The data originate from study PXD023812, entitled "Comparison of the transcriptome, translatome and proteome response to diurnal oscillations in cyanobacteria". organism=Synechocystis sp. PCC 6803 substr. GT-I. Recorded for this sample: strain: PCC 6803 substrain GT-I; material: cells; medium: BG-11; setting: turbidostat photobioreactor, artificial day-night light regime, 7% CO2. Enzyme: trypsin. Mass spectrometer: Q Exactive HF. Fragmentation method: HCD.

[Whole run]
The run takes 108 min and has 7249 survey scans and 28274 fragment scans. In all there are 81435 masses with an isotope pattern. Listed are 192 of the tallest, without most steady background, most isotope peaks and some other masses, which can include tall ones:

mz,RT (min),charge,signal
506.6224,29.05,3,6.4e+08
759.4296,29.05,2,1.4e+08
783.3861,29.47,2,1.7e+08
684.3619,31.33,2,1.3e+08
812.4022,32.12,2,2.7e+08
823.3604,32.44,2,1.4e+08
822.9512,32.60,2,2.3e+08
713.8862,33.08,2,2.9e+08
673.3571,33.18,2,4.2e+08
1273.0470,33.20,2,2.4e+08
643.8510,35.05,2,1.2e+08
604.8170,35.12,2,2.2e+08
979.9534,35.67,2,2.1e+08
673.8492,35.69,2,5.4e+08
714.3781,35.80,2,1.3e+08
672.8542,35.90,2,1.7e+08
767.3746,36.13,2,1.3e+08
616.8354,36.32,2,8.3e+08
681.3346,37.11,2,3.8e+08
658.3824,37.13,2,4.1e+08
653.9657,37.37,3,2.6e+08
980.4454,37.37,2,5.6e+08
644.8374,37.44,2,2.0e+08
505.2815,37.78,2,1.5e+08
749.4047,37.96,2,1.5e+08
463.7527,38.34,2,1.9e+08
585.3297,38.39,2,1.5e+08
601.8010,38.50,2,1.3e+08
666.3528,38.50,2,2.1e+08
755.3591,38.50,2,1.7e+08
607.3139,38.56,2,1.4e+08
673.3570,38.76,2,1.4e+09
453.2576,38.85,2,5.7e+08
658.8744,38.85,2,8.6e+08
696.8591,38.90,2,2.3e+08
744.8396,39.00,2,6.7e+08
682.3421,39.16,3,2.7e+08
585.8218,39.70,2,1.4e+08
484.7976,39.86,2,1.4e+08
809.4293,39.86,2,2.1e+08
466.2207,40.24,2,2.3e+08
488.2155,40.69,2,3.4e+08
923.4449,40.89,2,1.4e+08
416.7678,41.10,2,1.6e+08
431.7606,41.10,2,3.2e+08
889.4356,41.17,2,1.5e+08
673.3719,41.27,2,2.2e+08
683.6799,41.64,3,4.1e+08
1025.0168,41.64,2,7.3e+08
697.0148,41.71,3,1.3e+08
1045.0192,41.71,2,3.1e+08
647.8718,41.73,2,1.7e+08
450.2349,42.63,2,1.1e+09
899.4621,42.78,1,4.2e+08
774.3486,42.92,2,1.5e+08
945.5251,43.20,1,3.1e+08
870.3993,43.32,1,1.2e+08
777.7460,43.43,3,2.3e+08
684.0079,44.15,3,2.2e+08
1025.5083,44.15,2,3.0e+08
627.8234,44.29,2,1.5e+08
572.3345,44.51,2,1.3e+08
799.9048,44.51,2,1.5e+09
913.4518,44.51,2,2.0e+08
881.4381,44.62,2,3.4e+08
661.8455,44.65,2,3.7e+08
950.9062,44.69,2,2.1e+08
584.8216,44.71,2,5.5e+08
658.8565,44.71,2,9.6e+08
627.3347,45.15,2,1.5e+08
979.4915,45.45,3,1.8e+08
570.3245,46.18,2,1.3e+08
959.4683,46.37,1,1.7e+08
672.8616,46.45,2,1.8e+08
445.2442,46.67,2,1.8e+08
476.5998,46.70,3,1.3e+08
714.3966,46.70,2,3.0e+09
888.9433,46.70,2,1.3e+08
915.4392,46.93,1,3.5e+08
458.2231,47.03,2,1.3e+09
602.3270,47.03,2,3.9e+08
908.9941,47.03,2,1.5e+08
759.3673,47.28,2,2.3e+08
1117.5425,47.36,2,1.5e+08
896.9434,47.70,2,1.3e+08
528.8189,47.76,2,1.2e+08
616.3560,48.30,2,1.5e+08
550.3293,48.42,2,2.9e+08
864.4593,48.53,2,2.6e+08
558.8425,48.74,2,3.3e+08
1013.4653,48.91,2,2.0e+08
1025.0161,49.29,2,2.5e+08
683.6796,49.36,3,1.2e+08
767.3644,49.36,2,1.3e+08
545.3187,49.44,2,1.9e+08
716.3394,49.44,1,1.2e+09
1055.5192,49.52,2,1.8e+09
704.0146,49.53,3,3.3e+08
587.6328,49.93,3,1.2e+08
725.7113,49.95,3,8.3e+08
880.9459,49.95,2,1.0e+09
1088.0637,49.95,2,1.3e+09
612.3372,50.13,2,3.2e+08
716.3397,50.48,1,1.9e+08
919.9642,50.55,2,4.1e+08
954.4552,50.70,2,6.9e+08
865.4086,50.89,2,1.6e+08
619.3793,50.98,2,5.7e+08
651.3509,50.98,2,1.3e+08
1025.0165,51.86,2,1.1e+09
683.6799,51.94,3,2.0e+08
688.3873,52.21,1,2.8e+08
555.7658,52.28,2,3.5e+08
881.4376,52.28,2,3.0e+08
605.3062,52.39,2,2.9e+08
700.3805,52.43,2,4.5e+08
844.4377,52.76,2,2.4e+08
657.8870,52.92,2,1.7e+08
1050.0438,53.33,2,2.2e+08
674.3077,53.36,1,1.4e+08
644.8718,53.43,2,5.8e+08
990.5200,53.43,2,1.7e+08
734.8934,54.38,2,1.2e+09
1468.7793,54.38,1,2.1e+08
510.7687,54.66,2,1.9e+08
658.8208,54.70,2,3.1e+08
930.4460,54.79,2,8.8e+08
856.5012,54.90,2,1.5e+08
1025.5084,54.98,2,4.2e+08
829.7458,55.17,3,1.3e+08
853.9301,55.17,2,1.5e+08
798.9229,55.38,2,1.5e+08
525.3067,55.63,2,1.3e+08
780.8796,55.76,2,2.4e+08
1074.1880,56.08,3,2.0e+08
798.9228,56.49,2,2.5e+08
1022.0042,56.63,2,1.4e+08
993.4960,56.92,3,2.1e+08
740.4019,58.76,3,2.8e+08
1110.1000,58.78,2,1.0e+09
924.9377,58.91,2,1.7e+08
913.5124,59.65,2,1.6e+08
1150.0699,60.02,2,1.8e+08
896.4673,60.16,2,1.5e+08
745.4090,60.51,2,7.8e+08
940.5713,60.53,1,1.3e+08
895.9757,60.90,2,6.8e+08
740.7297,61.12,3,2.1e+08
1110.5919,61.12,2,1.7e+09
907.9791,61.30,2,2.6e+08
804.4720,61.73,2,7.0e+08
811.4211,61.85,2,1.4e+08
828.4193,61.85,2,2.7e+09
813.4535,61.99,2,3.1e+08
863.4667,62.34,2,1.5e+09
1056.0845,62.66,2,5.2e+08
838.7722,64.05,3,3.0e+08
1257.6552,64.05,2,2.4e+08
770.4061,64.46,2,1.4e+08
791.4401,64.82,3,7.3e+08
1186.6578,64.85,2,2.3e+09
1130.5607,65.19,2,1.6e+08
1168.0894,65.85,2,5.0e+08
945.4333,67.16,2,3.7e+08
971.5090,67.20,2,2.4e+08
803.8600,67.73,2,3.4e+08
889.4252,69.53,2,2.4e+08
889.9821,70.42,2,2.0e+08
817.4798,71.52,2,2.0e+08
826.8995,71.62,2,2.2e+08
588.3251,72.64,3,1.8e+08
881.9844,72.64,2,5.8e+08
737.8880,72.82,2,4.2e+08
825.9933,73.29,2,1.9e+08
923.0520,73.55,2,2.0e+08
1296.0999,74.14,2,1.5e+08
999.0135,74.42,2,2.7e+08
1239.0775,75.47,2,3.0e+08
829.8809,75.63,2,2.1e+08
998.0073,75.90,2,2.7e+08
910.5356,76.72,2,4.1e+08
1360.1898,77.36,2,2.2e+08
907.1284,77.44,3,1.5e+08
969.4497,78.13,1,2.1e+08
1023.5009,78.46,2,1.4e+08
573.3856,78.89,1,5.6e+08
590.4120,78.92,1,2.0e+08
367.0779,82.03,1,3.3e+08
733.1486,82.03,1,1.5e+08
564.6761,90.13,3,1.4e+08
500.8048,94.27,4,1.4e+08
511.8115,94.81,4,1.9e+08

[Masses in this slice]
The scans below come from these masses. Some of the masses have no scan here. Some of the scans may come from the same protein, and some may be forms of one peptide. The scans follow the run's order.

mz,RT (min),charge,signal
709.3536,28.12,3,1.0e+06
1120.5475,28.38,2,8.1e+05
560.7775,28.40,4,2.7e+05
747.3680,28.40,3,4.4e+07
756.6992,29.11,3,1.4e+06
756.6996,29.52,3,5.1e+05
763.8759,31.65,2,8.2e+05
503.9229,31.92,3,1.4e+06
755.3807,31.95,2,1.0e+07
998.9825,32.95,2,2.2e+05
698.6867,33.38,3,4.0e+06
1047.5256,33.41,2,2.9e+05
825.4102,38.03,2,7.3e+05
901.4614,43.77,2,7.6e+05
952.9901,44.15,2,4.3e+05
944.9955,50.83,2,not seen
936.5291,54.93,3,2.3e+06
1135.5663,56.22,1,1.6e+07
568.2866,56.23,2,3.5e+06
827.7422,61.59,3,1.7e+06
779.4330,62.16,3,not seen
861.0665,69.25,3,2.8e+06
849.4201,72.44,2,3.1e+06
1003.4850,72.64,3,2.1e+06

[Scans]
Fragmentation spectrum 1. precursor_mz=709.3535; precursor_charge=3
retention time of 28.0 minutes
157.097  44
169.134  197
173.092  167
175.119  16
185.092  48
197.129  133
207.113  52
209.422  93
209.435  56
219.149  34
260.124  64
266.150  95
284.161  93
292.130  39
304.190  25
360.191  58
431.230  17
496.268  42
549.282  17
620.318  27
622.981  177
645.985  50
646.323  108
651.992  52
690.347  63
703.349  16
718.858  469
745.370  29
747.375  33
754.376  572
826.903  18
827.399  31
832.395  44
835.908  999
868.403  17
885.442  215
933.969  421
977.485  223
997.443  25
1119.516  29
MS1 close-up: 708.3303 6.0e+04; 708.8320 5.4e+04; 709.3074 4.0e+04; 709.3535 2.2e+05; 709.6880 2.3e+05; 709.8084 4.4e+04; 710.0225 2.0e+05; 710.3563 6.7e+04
Match: TASPVYAGSTAESLRGTSAGSR [90%]
Annotation: 157.097 int(SP-CO) | 169.134 int(PV-CO) | 173.092 b2 | 175.119 y1 | 185.092 int(SP) | 197.129 int(PV) | 260.124 b3 | 266.150 int(SPV-H2O) | 284.161 int(SPV) | 292.130 int(YAG) | 360.191 int(PVY) | 431.230 int(PVYA) | 496.268 y10²⁺ | 622.981 y19³⁺ | 651.992 y20³⁺ | 690.347 b7 | 703.349 parent-H2O³⁺ | 718.858 y15²⁺ | 745.370 y16-H2O²⁺ | 754.376 y16²⁺ | 826.903 y17-H2O²⁺ | 827.399 y17-NH3²⁺ | 835.908 y17²⁺ | 885.442 y18²⁺ | 933.969 y19²⁺ | 977.485 y20²⁺

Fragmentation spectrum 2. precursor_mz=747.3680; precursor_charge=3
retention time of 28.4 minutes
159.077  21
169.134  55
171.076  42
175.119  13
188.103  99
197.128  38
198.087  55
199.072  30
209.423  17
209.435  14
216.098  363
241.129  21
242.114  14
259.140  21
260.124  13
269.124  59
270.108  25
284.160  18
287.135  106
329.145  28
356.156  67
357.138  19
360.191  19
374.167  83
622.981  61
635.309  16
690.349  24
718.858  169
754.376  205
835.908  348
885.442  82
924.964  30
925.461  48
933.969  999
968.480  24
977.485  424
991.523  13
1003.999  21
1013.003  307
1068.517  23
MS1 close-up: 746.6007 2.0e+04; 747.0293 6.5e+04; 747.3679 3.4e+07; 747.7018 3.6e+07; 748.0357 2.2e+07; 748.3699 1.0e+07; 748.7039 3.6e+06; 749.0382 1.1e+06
Against scan 1, the neutral mass is about 114.04 Da heavier. The peaks in common include scan 1's y1, y15²⁺, y16²⁺, y17²⁺, y18²⁺, y19²⁺ and y20²⁺. Shifted by that mass: that scan's b2 to 287.135 (b3 here), b3 to 374.167 (b4 here).
Match: NTASPVYAGSTAESLRGTSAGSR [99%]
Annotation: 159.077 int(AS) | 169.134 int(PV-CO) | 175.119 y1 | 188.103 a2 | 197.128 int(PV) | 198.087 b2-H2O | 199.072 b2-NH3 | 216.098 b2 | 242.114 int(TAS-H2O) | 259.140 a3 | 260.124 int(TAS) | 269.124 b3-H2O | 270.108 b3-NH3 | 284.160 int(SPV) | 287.135 b3 | 356.156 b4-H2O | 357.138 b4-NH3 | 360.191 int(PVY) | 374.167 b4 | 635.309 y7 | 690.349 y14²⁺ | 718.858 y15²⁺ | 754.376 y16²⁺ | 835.908 y17²⁺ | 885.442 y18²⁺ | 924.964 y19-H2O²⁺ | 925.461 y19-NH3²⁺ | 933.969 y19²⁺ | 968.480 y20-H2O²⁺ | 977.485 y20²⁺ | 991.523 y10 | 1003.999 y21-H2O²⁺ | 1013.003 y21²⁺

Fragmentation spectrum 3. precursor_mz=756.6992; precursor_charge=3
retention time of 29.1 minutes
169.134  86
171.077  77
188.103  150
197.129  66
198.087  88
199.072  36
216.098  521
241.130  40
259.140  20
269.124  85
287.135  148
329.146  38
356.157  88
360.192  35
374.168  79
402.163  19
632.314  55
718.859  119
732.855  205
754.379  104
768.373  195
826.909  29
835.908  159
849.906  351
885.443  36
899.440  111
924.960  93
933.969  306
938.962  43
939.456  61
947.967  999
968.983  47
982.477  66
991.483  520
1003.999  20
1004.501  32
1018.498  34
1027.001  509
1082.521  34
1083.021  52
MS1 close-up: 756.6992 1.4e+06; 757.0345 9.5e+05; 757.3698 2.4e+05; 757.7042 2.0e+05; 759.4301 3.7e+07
Match: NTASPVYAGS(fo)TAESLRGTSAGSR [5%] / NTASPVYAGSTAESLRGTS(fo)AGSR [5%] / NTASPVYAGSTAESLRGTSAGS(fo)R [5%] / NTASPVYAGSTAES(fo)LRGTSAGSR [5%]
Annotation, assuming the first: 169.134 int(PV-CO) | 188.103 a2 | 197.129 int(PV) | 198.087 b2-H2O | 199.072 b2-NH3 | 216.098 b2 | 259.140 a3 | 269.124 b3-H2O | 287.135 b3 | 356.157 b4-H2O | 360.192 int(PVY) | 374.168 b4 | 732.855 y15²⁺ | 768.373 y16²⁺ | 849.906 y17²⁺ | 899.440 y18²⁺ | 938.962 y19-H2O²⁺ | 939.456 y19-NH3²⁺ | 947.967 y19²⁺ | 982.477 y20-H2O²⁺ | 991.483 y20²⁺ | 1027.001 y21²⁺

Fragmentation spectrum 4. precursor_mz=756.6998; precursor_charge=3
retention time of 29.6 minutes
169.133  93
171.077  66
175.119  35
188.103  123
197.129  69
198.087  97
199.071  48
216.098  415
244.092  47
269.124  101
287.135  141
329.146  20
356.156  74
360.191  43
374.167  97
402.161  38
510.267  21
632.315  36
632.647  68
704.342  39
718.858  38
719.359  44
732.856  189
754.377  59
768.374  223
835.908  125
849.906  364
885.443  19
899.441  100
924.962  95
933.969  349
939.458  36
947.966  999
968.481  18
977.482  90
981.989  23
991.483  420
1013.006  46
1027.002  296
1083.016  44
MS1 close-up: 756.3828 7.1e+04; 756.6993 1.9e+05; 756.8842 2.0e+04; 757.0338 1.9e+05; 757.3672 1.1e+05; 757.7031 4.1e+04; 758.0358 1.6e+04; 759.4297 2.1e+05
Match: NTASPVYAGSTAES(fo)LRGTSAGSR [10%] / NTASPVYAGSTAESLRGTS(fo)AGSR [10%] / NTASPVYAGSTAESLRGTSAGS(fo)R [10%] / NTASPVYAGSTAESLRGT(fo)SAGSR [5%]
Annotation, assuming the first: 169.133 int(PV-CO) | 175.119 y1 | 188.103 a2 | 197.129 int(PV) | 198.087 b2-H2O | 199.071 b2-NH3 | 216.098 b2 | 269.124 b3-H2O | 287.135 b3 | 356.156 b4-H2O | 360.191 int(PVY) | 374.167 b4 | 510.267 y10²⁺ | 704.342 y14²⁺ | 732.856 y15²⁺ | 768.374 y16²⁺ | 849.906 y17²⁺ | 899.441 y18²⁺ | 939.458 y19-NH3²⁺ | 947.966 y19²⁺ | 991.483 y20²⁺ | 1027.002 y21²⁺

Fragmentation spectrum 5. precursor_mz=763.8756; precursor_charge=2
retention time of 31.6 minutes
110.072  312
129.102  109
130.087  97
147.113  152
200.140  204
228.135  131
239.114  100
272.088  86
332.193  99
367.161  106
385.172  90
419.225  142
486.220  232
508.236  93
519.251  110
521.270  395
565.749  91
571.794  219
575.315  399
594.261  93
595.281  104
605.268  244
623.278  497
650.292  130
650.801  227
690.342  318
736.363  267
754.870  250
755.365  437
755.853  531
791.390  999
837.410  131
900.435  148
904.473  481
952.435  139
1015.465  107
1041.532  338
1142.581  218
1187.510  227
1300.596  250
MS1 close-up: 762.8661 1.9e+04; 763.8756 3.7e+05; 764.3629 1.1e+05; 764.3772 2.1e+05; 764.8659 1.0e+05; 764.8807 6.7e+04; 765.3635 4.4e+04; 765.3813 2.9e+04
Match: QVLGNDHLMSQER [90%]
Annotation: 110.072 imm H | 200.140 a2 | 228.135 b2 | 508.236 y8²⁺ | 519.251 y4 | 650.292 y5 | 754.870 parent-H2O²⁺ | 755.365 parent-NH3²⁺ | 900.435 y7 | 1015.465 y8

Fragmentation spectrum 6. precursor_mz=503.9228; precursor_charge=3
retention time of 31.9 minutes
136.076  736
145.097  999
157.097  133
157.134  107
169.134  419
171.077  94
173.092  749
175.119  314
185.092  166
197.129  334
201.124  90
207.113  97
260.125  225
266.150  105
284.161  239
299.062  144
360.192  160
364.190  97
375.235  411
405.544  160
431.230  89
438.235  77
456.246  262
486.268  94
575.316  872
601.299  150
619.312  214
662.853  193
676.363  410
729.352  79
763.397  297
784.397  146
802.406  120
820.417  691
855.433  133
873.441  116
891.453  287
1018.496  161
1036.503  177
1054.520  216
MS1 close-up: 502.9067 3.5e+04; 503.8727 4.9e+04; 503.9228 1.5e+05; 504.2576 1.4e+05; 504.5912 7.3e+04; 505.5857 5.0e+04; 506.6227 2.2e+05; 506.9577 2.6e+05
Against scan 1, the neutral mass is about 616.29 Da lighter. Recurring here: scan 1's b2, b3 and y1.
Match: TASPVYAGSTAESLR [99%]
Annotation: 136.076 imm Y | 145.097 a2 | 157.097 int(SP-CO) | 169.134 int(PV-CO) | 173.092 b2 | 175.119 y1 | 185.092 int(SP) | 197.129 int(PV) | 201.124 int(SL) | 260.125 b3 | 266.150 int(SPV-H2O) | 284.161 int(SPV) | 360.192 int(PVY) | 375.235 y3 | 431.230 int(PVYA) | 438.235 b5-H2O | 456.246 b5 | 486.268 y4-H2O | 575.316 y5 | 601.299 b6-H2O | 619.312 b6 | 676.363 y6 | 729.352 b8-H2O | 763.397 y7 | 802.406 y8-H2O | 820.417 y8 | 873.441 y9-H2O | 891.453 y9 | 1036.503 y10-H2O | 1054.520 y10

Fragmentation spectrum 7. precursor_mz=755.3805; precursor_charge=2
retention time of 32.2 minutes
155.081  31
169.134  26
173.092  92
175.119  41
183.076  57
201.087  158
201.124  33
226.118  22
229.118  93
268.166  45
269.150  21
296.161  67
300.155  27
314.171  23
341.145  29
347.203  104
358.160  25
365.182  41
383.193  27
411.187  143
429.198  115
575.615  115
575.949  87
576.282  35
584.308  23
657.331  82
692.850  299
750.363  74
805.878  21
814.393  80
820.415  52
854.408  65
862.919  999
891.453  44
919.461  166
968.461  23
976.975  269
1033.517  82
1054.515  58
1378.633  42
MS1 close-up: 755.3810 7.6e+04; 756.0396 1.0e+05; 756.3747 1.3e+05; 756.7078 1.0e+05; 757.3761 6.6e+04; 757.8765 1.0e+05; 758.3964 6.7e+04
Same neutral mass as scan 6, in a different charge state and at about the same time. The peaks in common include scan 6's b2, y1, y8, y9 and y10.
Match: TASPVYAGSTAESLR [90%]
Annotation: 155.081 b2-H2O | 173.092 b2 | 175.119 y1 | 820.415 y8 | 891.453 y9 | 1054.515 y10

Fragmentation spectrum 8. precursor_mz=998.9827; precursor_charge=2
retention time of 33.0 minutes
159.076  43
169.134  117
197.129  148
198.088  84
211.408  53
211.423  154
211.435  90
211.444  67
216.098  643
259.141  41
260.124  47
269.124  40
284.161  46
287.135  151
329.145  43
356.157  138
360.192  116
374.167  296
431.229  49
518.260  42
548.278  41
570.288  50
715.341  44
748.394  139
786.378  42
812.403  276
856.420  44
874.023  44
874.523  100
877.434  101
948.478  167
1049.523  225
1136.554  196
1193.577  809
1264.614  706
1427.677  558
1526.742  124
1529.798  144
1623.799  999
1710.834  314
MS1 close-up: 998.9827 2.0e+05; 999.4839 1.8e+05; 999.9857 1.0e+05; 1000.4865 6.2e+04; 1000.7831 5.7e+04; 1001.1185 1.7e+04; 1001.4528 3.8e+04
Relative to scan 2, the neutral mass is about 243.13 Da lighter. Recurring here: scan 2's b2, b3 and b4. Shifted by that mass, divided by the ion's charge: that scan's y10 to 748.394 (y8 here), y19²⁺ to 812.403 (y17²⁺ here).
Match: NTASPVYAGSTAESLRGTSAG [99%]
Annotation: 159.076 int(AS) | 169.134 int(PV-CO) | 197.129 int(PV) | 198.088 b2-H2O | 216.098 b2 | 259.141 a3 | 260.124 int(TAS) | 269.124 b3-H2O | 284.161 int(SPV) | 287.135 b3 | 356.157 b4-H2O | 360.192 int(PVY) | 374.167 b4 | 431.229 int(PVYA) | 548.278 y6 | 570.288 b6 | 715.341 b7-H2O | 748.394 y8 | 786.378 b8-H2O | 812.403 y17²⁺ | 877.434 y9 | 948.478 y10 | 1049.523 y11 | 1136.554 y12 | 1193.577 y13 | 1264.614 y14 | 1427.677 y15 | 1526.742 y16 | 1623.799 y17 | 1710.834 y18

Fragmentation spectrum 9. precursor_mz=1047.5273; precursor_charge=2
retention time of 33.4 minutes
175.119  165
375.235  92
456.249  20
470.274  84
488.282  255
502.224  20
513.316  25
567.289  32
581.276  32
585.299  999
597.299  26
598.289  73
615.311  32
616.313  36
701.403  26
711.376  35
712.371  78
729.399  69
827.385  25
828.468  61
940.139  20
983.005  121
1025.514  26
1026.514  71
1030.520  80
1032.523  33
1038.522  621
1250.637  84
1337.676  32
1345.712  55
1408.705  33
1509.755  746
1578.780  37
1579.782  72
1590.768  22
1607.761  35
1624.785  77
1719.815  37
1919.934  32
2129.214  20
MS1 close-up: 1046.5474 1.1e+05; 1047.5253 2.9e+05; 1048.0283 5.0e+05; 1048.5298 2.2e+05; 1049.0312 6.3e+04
Match: ELARN(deam)TASPVYAGSTAESLR [90%]
Annotation: 175.119 y1 | 375.235 y3 | 470.274 b4 | 567.289 b5-H2O | 585.299 b5 | 827.385 b8-NH3 | 983.005 y19²⁺ | 1038.522 parent-H2O²⁺ | 1250.637 y12 | 1337.676 y13 | 1408.705 y14 | 1509.755 y15 | 1590.768 b16 | 1607.761 y16-NH3 | 1624.785 y16 | 1719.815 b17 | 1919.934 b19

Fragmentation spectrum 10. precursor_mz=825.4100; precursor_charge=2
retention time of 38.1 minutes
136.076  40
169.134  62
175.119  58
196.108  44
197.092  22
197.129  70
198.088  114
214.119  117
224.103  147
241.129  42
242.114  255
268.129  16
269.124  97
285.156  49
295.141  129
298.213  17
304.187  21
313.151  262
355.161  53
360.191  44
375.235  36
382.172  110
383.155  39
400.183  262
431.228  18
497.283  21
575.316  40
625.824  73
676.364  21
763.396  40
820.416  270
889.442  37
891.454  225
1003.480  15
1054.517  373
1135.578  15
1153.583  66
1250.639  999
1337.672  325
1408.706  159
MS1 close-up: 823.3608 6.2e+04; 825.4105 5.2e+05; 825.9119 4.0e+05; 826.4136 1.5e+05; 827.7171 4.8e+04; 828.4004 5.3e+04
Against scan 6, the neutral mass is about 140.06 Da heavier. Recurring here: scan 6's y1, y3, y5, y6, y7, y8, y9 and y10. Shifted by that mass: scan 6's b2 to 313.151 (b3 here), b3 to 400.183 (b4 here).
Match: (+26)-NTASPVYAGSTAESLR [85%]
Annotation: 136.076 imm Y | 169.134 int(PV-CO) | 175.119 y1 | 197.129 int(PV) | 214.119 a2 | 224.103 b2-H2O | 242.114 b2 | 285.156 a3 | 295.141 b3-H2O | 313.151 b3 | 360.191 int(PVY) | 375.235 y3 | 382.172 b4-H2O | 383.155 b4-NH3 | 400.183 b4 | 431.228 int(PVYA) | 575.316 y5 | 625.824 y12²⁺ | 676.364 y6 | 763.396 y7 | 820.416 y8 | 891.454 y9 | 1054.517 y10 | 1135.578 y11-H2O | 1153.583 y11 | 1250.639 y12 | 1337.672 y13 | 1408.706 y14

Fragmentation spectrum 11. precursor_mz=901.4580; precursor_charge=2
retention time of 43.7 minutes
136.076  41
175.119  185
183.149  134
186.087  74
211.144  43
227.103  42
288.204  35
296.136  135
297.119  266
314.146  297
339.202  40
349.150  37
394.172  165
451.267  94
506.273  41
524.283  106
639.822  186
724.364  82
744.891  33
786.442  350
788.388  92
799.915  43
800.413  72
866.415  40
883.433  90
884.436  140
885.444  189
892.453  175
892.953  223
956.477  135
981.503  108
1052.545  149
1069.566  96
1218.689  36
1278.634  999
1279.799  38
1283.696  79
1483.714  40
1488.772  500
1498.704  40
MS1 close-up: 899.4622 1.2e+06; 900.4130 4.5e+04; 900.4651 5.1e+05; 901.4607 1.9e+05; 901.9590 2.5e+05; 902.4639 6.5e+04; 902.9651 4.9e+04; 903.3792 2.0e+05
Match: QGQPLPEAGSLGTDYIR [99%]
Annotation: 136.076 imm Y | 175.119 y1 | 183.149 int(PL-CO) | 186.087 b2 | 211.144 int(PL) | 227.103 int(PE) | 288.204 y2 | 296.136 b3-H2O | 297.119 b3-NH3 | 314.146 b3 | 339.202 int(QPL) | 394.172 b4-NH3 | 451.267 y3 | 506.273 b5-H2O | 524.283 b5 | 639.822 y12²⁺ | 724.364 y6 | 744.891 y14²⁺ | 799.915 y15-H2O²⁺ | 800.413 y15-NH3²⁺ | 892.453 parent-H2O²⁺ | 892.953 parent-NH3²⁺ | 981.503 y9 | 1052.545 y10 | 1278.634 y12 | 1488.772 y14

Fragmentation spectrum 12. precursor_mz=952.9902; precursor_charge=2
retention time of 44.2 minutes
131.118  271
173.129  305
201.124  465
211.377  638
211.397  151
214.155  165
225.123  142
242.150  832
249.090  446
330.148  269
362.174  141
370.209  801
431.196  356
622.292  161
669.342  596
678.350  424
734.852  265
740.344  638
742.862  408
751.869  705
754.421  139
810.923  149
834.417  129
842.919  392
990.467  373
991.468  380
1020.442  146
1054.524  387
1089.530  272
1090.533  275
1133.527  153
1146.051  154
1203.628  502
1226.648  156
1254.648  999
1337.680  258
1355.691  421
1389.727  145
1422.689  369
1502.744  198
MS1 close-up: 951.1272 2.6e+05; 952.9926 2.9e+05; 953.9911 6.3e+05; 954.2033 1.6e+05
Match: LQQIN(deam)RQGDTVTM(ox)ISLA [95%]
Annotation: 173.129 int(TV-CO) | 201.124 int(TV) | 214.155 a2 | 225.123 b2-NH3 | 242.150 b2 | 249.090 int(TM(ox)) | 362.174 int(TM(ox)I) | 370.209 b3 | 669.342 b12-H2O²⁺ | 678.350 b12²⁺ | 742.862 b13-H2O²⁺ | 751.869 b13²⁺ | 754.421 b6 | 842.919 b15-H2O²⁺ | 1054.524 b9 | 1226.648 a11 | 1254.648 b11 | 1337.680 b12-H2O | 1355.691 b12 | 1422.689 y13

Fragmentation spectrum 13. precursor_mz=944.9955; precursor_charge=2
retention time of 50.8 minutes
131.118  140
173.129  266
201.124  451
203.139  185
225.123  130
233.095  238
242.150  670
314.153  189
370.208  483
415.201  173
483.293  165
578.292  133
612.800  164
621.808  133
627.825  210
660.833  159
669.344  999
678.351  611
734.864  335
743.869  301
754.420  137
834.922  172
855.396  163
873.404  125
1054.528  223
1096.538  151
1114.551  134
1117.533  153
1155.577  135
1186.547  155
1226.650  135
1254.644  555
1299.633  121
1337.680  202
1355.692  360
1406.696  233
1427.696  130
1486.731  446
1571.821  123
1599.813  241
Compared with scan 12, this peptide measures about 15.99 Da lighter. The peaks in common include that scan's b2, b3, b6, b9, b11, b12 and b12²⁺. Shifted by that mass, divided by the ion's charge: that scan's b13²⁺ to 743.869, y13 to 1406.696.
Match: LQQIN(deam)RQGDTVTMISLA [95%]
Annotation: 173.129 int(TV-CO) | 201.124 int(TV) | 203.139 y2 | 225.123 b2-NH3 | 233.095 int(TM) | 242.150 b2 | 370.208 b3 | 483.293 b4 | 578.292 b10²⁺ | 627.825 b11²⁺ | 669.344 b12-H2O²⁺ | 678.351 b12²⁺ | 734.864 b13-H2O²⁺ | 743.869 b13²⁺ | 754.420 b6 | 834.922 b15-H2O²⁺ | 1054.528 b9 | 1155.577 b10 | 1226.650 a11 | 1254.644 b11 | 1337.680 b12-H2O | 1355.692 b12 | 1406.696 y13 | 1486.731 b13 | 1571.821 a14 | 1599.813 b14

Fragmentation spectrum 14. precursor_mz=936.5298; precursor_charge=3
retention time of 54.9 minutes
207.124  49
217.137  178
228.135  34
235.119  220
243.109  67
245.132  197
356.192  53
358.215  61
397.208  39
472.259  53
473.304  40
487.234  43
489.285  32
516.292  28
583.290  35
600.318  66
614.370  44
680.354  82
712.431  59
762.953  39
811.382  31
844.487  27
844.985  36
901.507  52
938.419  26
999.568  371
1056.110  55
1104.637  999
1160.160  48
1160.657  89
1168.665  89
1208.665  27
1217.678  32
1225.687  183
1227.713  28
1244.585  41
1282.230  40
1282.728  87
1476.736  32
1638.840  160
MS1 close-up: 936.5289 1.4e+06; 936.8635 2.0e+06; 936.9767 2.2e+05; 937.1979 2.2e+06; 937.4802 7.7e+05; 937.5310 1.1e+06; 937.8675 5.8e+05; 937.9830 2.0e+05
Match: MLINQPLPVNYTPVPGQPPPIRLPR [99%]
Annotation: 217.137 a2 | 228.135 int(IN) | 243.109 int(NQ) | 245.132 b2 | 356.192 int(INQ) | 358.215 b3 | 472.259 b4 | 473.304 y8²⁺ | 583.290 b5-NH3 | 600.318 b5 | 614.370 y11²⁺ | 712.431 y13²⁺ | 762.953 y14²⁺ | 844.487 y15²⁺ | 844.985 y15²⁺ M+1 | 901.507 y16²⁺ | 999.568 y18²⁺ | 1056.110 y19²⁺ | 1104.637 y20²⁺ | 1160.160 y21-NH3²⁺ | 1160.657 y21-NH3²⁺ M+1 | 1168.665 y21²⁺ | 1225.687 y22²⁺ | 1282.230 y23²⁺ | 1282.728 y23²⁺ M+1

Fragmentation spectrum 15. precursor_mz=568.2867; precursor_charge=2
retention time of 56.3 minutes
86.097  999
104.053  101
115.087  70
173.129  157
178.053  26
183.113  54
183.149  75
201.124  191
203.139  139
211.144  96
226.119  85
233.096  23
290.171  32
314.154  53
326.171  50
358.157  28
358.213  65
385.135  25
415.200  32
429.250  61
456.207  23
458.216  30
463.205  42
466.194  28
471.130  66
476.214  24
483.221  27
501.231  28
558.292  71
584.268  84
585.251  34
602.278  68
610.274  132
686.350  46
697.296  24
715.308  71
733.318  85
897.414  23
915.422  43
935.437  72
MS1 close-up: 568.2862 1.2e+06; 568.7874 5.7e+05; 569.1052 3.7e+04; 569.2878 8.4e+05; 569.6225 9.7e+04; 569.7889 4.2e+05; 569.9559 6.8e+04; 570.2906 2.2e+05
Relative to scan 13, the neutral mass is about 753.42 Da lighter. Shared peaks include scan 13's y2. Shifted by that mass: that scan's b11 to 501.231 (b5 here), b12 to 602.278 (b6 here), b13 to 733.318 (b7 here).
Match: QGDTVTMISLA [99%]
Annotation: 86.097 imm L/I | 104.053 imm M | 173.129 int(TV-CO) | 183.113 int(TV-H2O) | 201.124 int(TV) | 203.139 y2 | 233.096 int(TM) | 290.171 y3 | 385.135 b4-NH3 | 483.221 b5-H2O | 501.231 b5 | 584.268 b6-H2O | 585.251 b6-NH3 | 602.278 b6 | 715.308 b7-H2O | 733.318 b7 | 915.422 b9-H2O

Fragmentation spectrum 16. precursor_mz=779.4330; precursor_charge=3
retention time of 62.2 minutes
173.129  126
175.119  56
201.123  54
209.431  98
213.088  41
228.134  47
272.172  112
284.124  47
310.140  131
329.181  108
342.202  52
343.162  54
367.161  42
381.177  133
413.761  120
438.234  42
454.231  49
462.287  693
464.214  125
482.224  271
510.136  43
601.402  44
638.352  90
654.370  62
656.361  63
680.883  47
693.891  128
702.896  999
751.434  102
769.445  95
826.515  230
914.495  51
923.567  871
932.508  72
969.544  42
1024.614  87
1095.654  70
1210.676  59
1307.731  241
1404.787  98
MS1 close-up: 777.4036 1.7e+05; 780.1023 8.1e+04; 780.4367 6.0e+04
Match: TVQVDLLYPPDATPPQLLTVR [99%]
Annotation: 173.129 a2 | 175.119 y1 | 201.123 b2 | 213.088 int(PD) | 228.134 int(VQ) | 284.124 int(PDA) | 310.140 int(PPD) | 329.181 b3 | 342.202 int(DLL) | 343.162 int(QVD) | 381.177 int(PPDA) | 413.761 y7²⁺ | 462.287 y8²⁺ | 482.224 int(PPDAT) | 601.402 y5 | 638.352 b6-H2O | 654.370 y12²⁺ | 656.361 b6 | 693.891 y13-H2O²⁺ | 702.896 y13²⁺ | 751.434 b7-H2O | 769.445 b7 | 826.515 y7 | 914.495 b8-H2O | 923.567 y8 | 932.508 b8 | 1024.614 y9 | 1095.654 y10 | 1210.676 y11 | 1307.731 y12 | 1404.787 y13

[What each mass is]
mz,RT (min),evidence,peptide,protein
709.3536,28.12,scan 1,TASPVYAGSTAESLRGTSAGSR,cpcC2
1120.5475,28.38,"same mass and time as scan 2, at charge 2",NTASPVYAGSTAESLRGTSAGSR,cpcC2
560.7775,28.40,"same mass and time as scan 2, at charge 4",NTASPVYAGSTAESLRGTSAGSR,cpcC2
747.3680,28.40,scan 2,NTASPVYAGSTAESLRGTSAGSR,cpcC2
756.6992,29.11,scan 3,NTASPVYAGS(fo)TAESLRGTSAGSR (only a guess),"cpcC2, if the peptide is right"
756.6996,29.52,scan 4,NTASPVYAGSTAES(fo)LRGTSAGSR (only a guess),"cpcC2, if the peptide is right"
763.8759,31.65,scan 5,QVLGNDHLMSQER,cpcC2
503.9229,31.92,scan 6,TASPVYAGSTAESLR,cpcC2
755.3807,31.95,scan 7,TASPVYAGSTAESLR,cpcC2
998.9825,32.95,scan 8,NTASPVYAGSTAESLRGTSAG,cpcC2
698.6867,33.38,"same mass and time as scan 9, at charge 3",ELARN(deam)TASPVYAGSTAESLR,cpcC2
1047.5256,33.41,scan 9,ELARN(deam)TASPVYAGSTAESLR,cpcC2
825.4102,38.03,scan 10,(+26)-NTASPVYAGSTAESLR,cpcC2
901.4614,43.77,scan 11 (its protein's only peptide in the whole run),QGQPLPEAGSLGTDYIR,Sll0456 protein (Q55184) (rests on one peptide)
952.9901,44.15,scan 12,LQQIN(deam)RQGDTVTM(ox)ISLA,cpcC2
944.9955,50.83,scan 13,LQQIN(deam)RQGDTVTMISLA,cpcC2
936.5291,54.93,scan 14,MLINQPLPVNYTPVPGQPPPIRLPR,Slr1263 protein (P73803)
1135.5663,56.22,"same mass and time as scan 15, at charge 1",QGDTVTMISLA,cpcC2
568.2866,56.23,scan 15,QGDTVTMISLA,cpcC2
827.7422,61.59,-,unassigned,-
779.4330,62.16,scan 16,TVQVDLLYPPDATPPQLLTVR,Slr1263 protein (P73803)
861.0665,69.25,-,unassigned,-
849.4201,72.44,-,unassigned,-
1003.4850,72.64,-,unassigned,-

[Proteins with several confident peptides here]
- Scans 1, 2, 5, 6, 7, 8, 9, 10, 12, 13 and 15: 9 peptides of Phycobilisome 32.1 kDa linker polypeptide, phycocyanin-associated, rod 2 (cpcC2, P73204). These scans cover residues 42-54, 193-219 and 257-273 of its 273 residues. Scans 3 and 4 may belong here too.
- Scans 14 and 16: 2 peptides of Slr1263 protein (slr1263, P73803). These scans cover residues 194-218 and 448-468 of its 470 residues.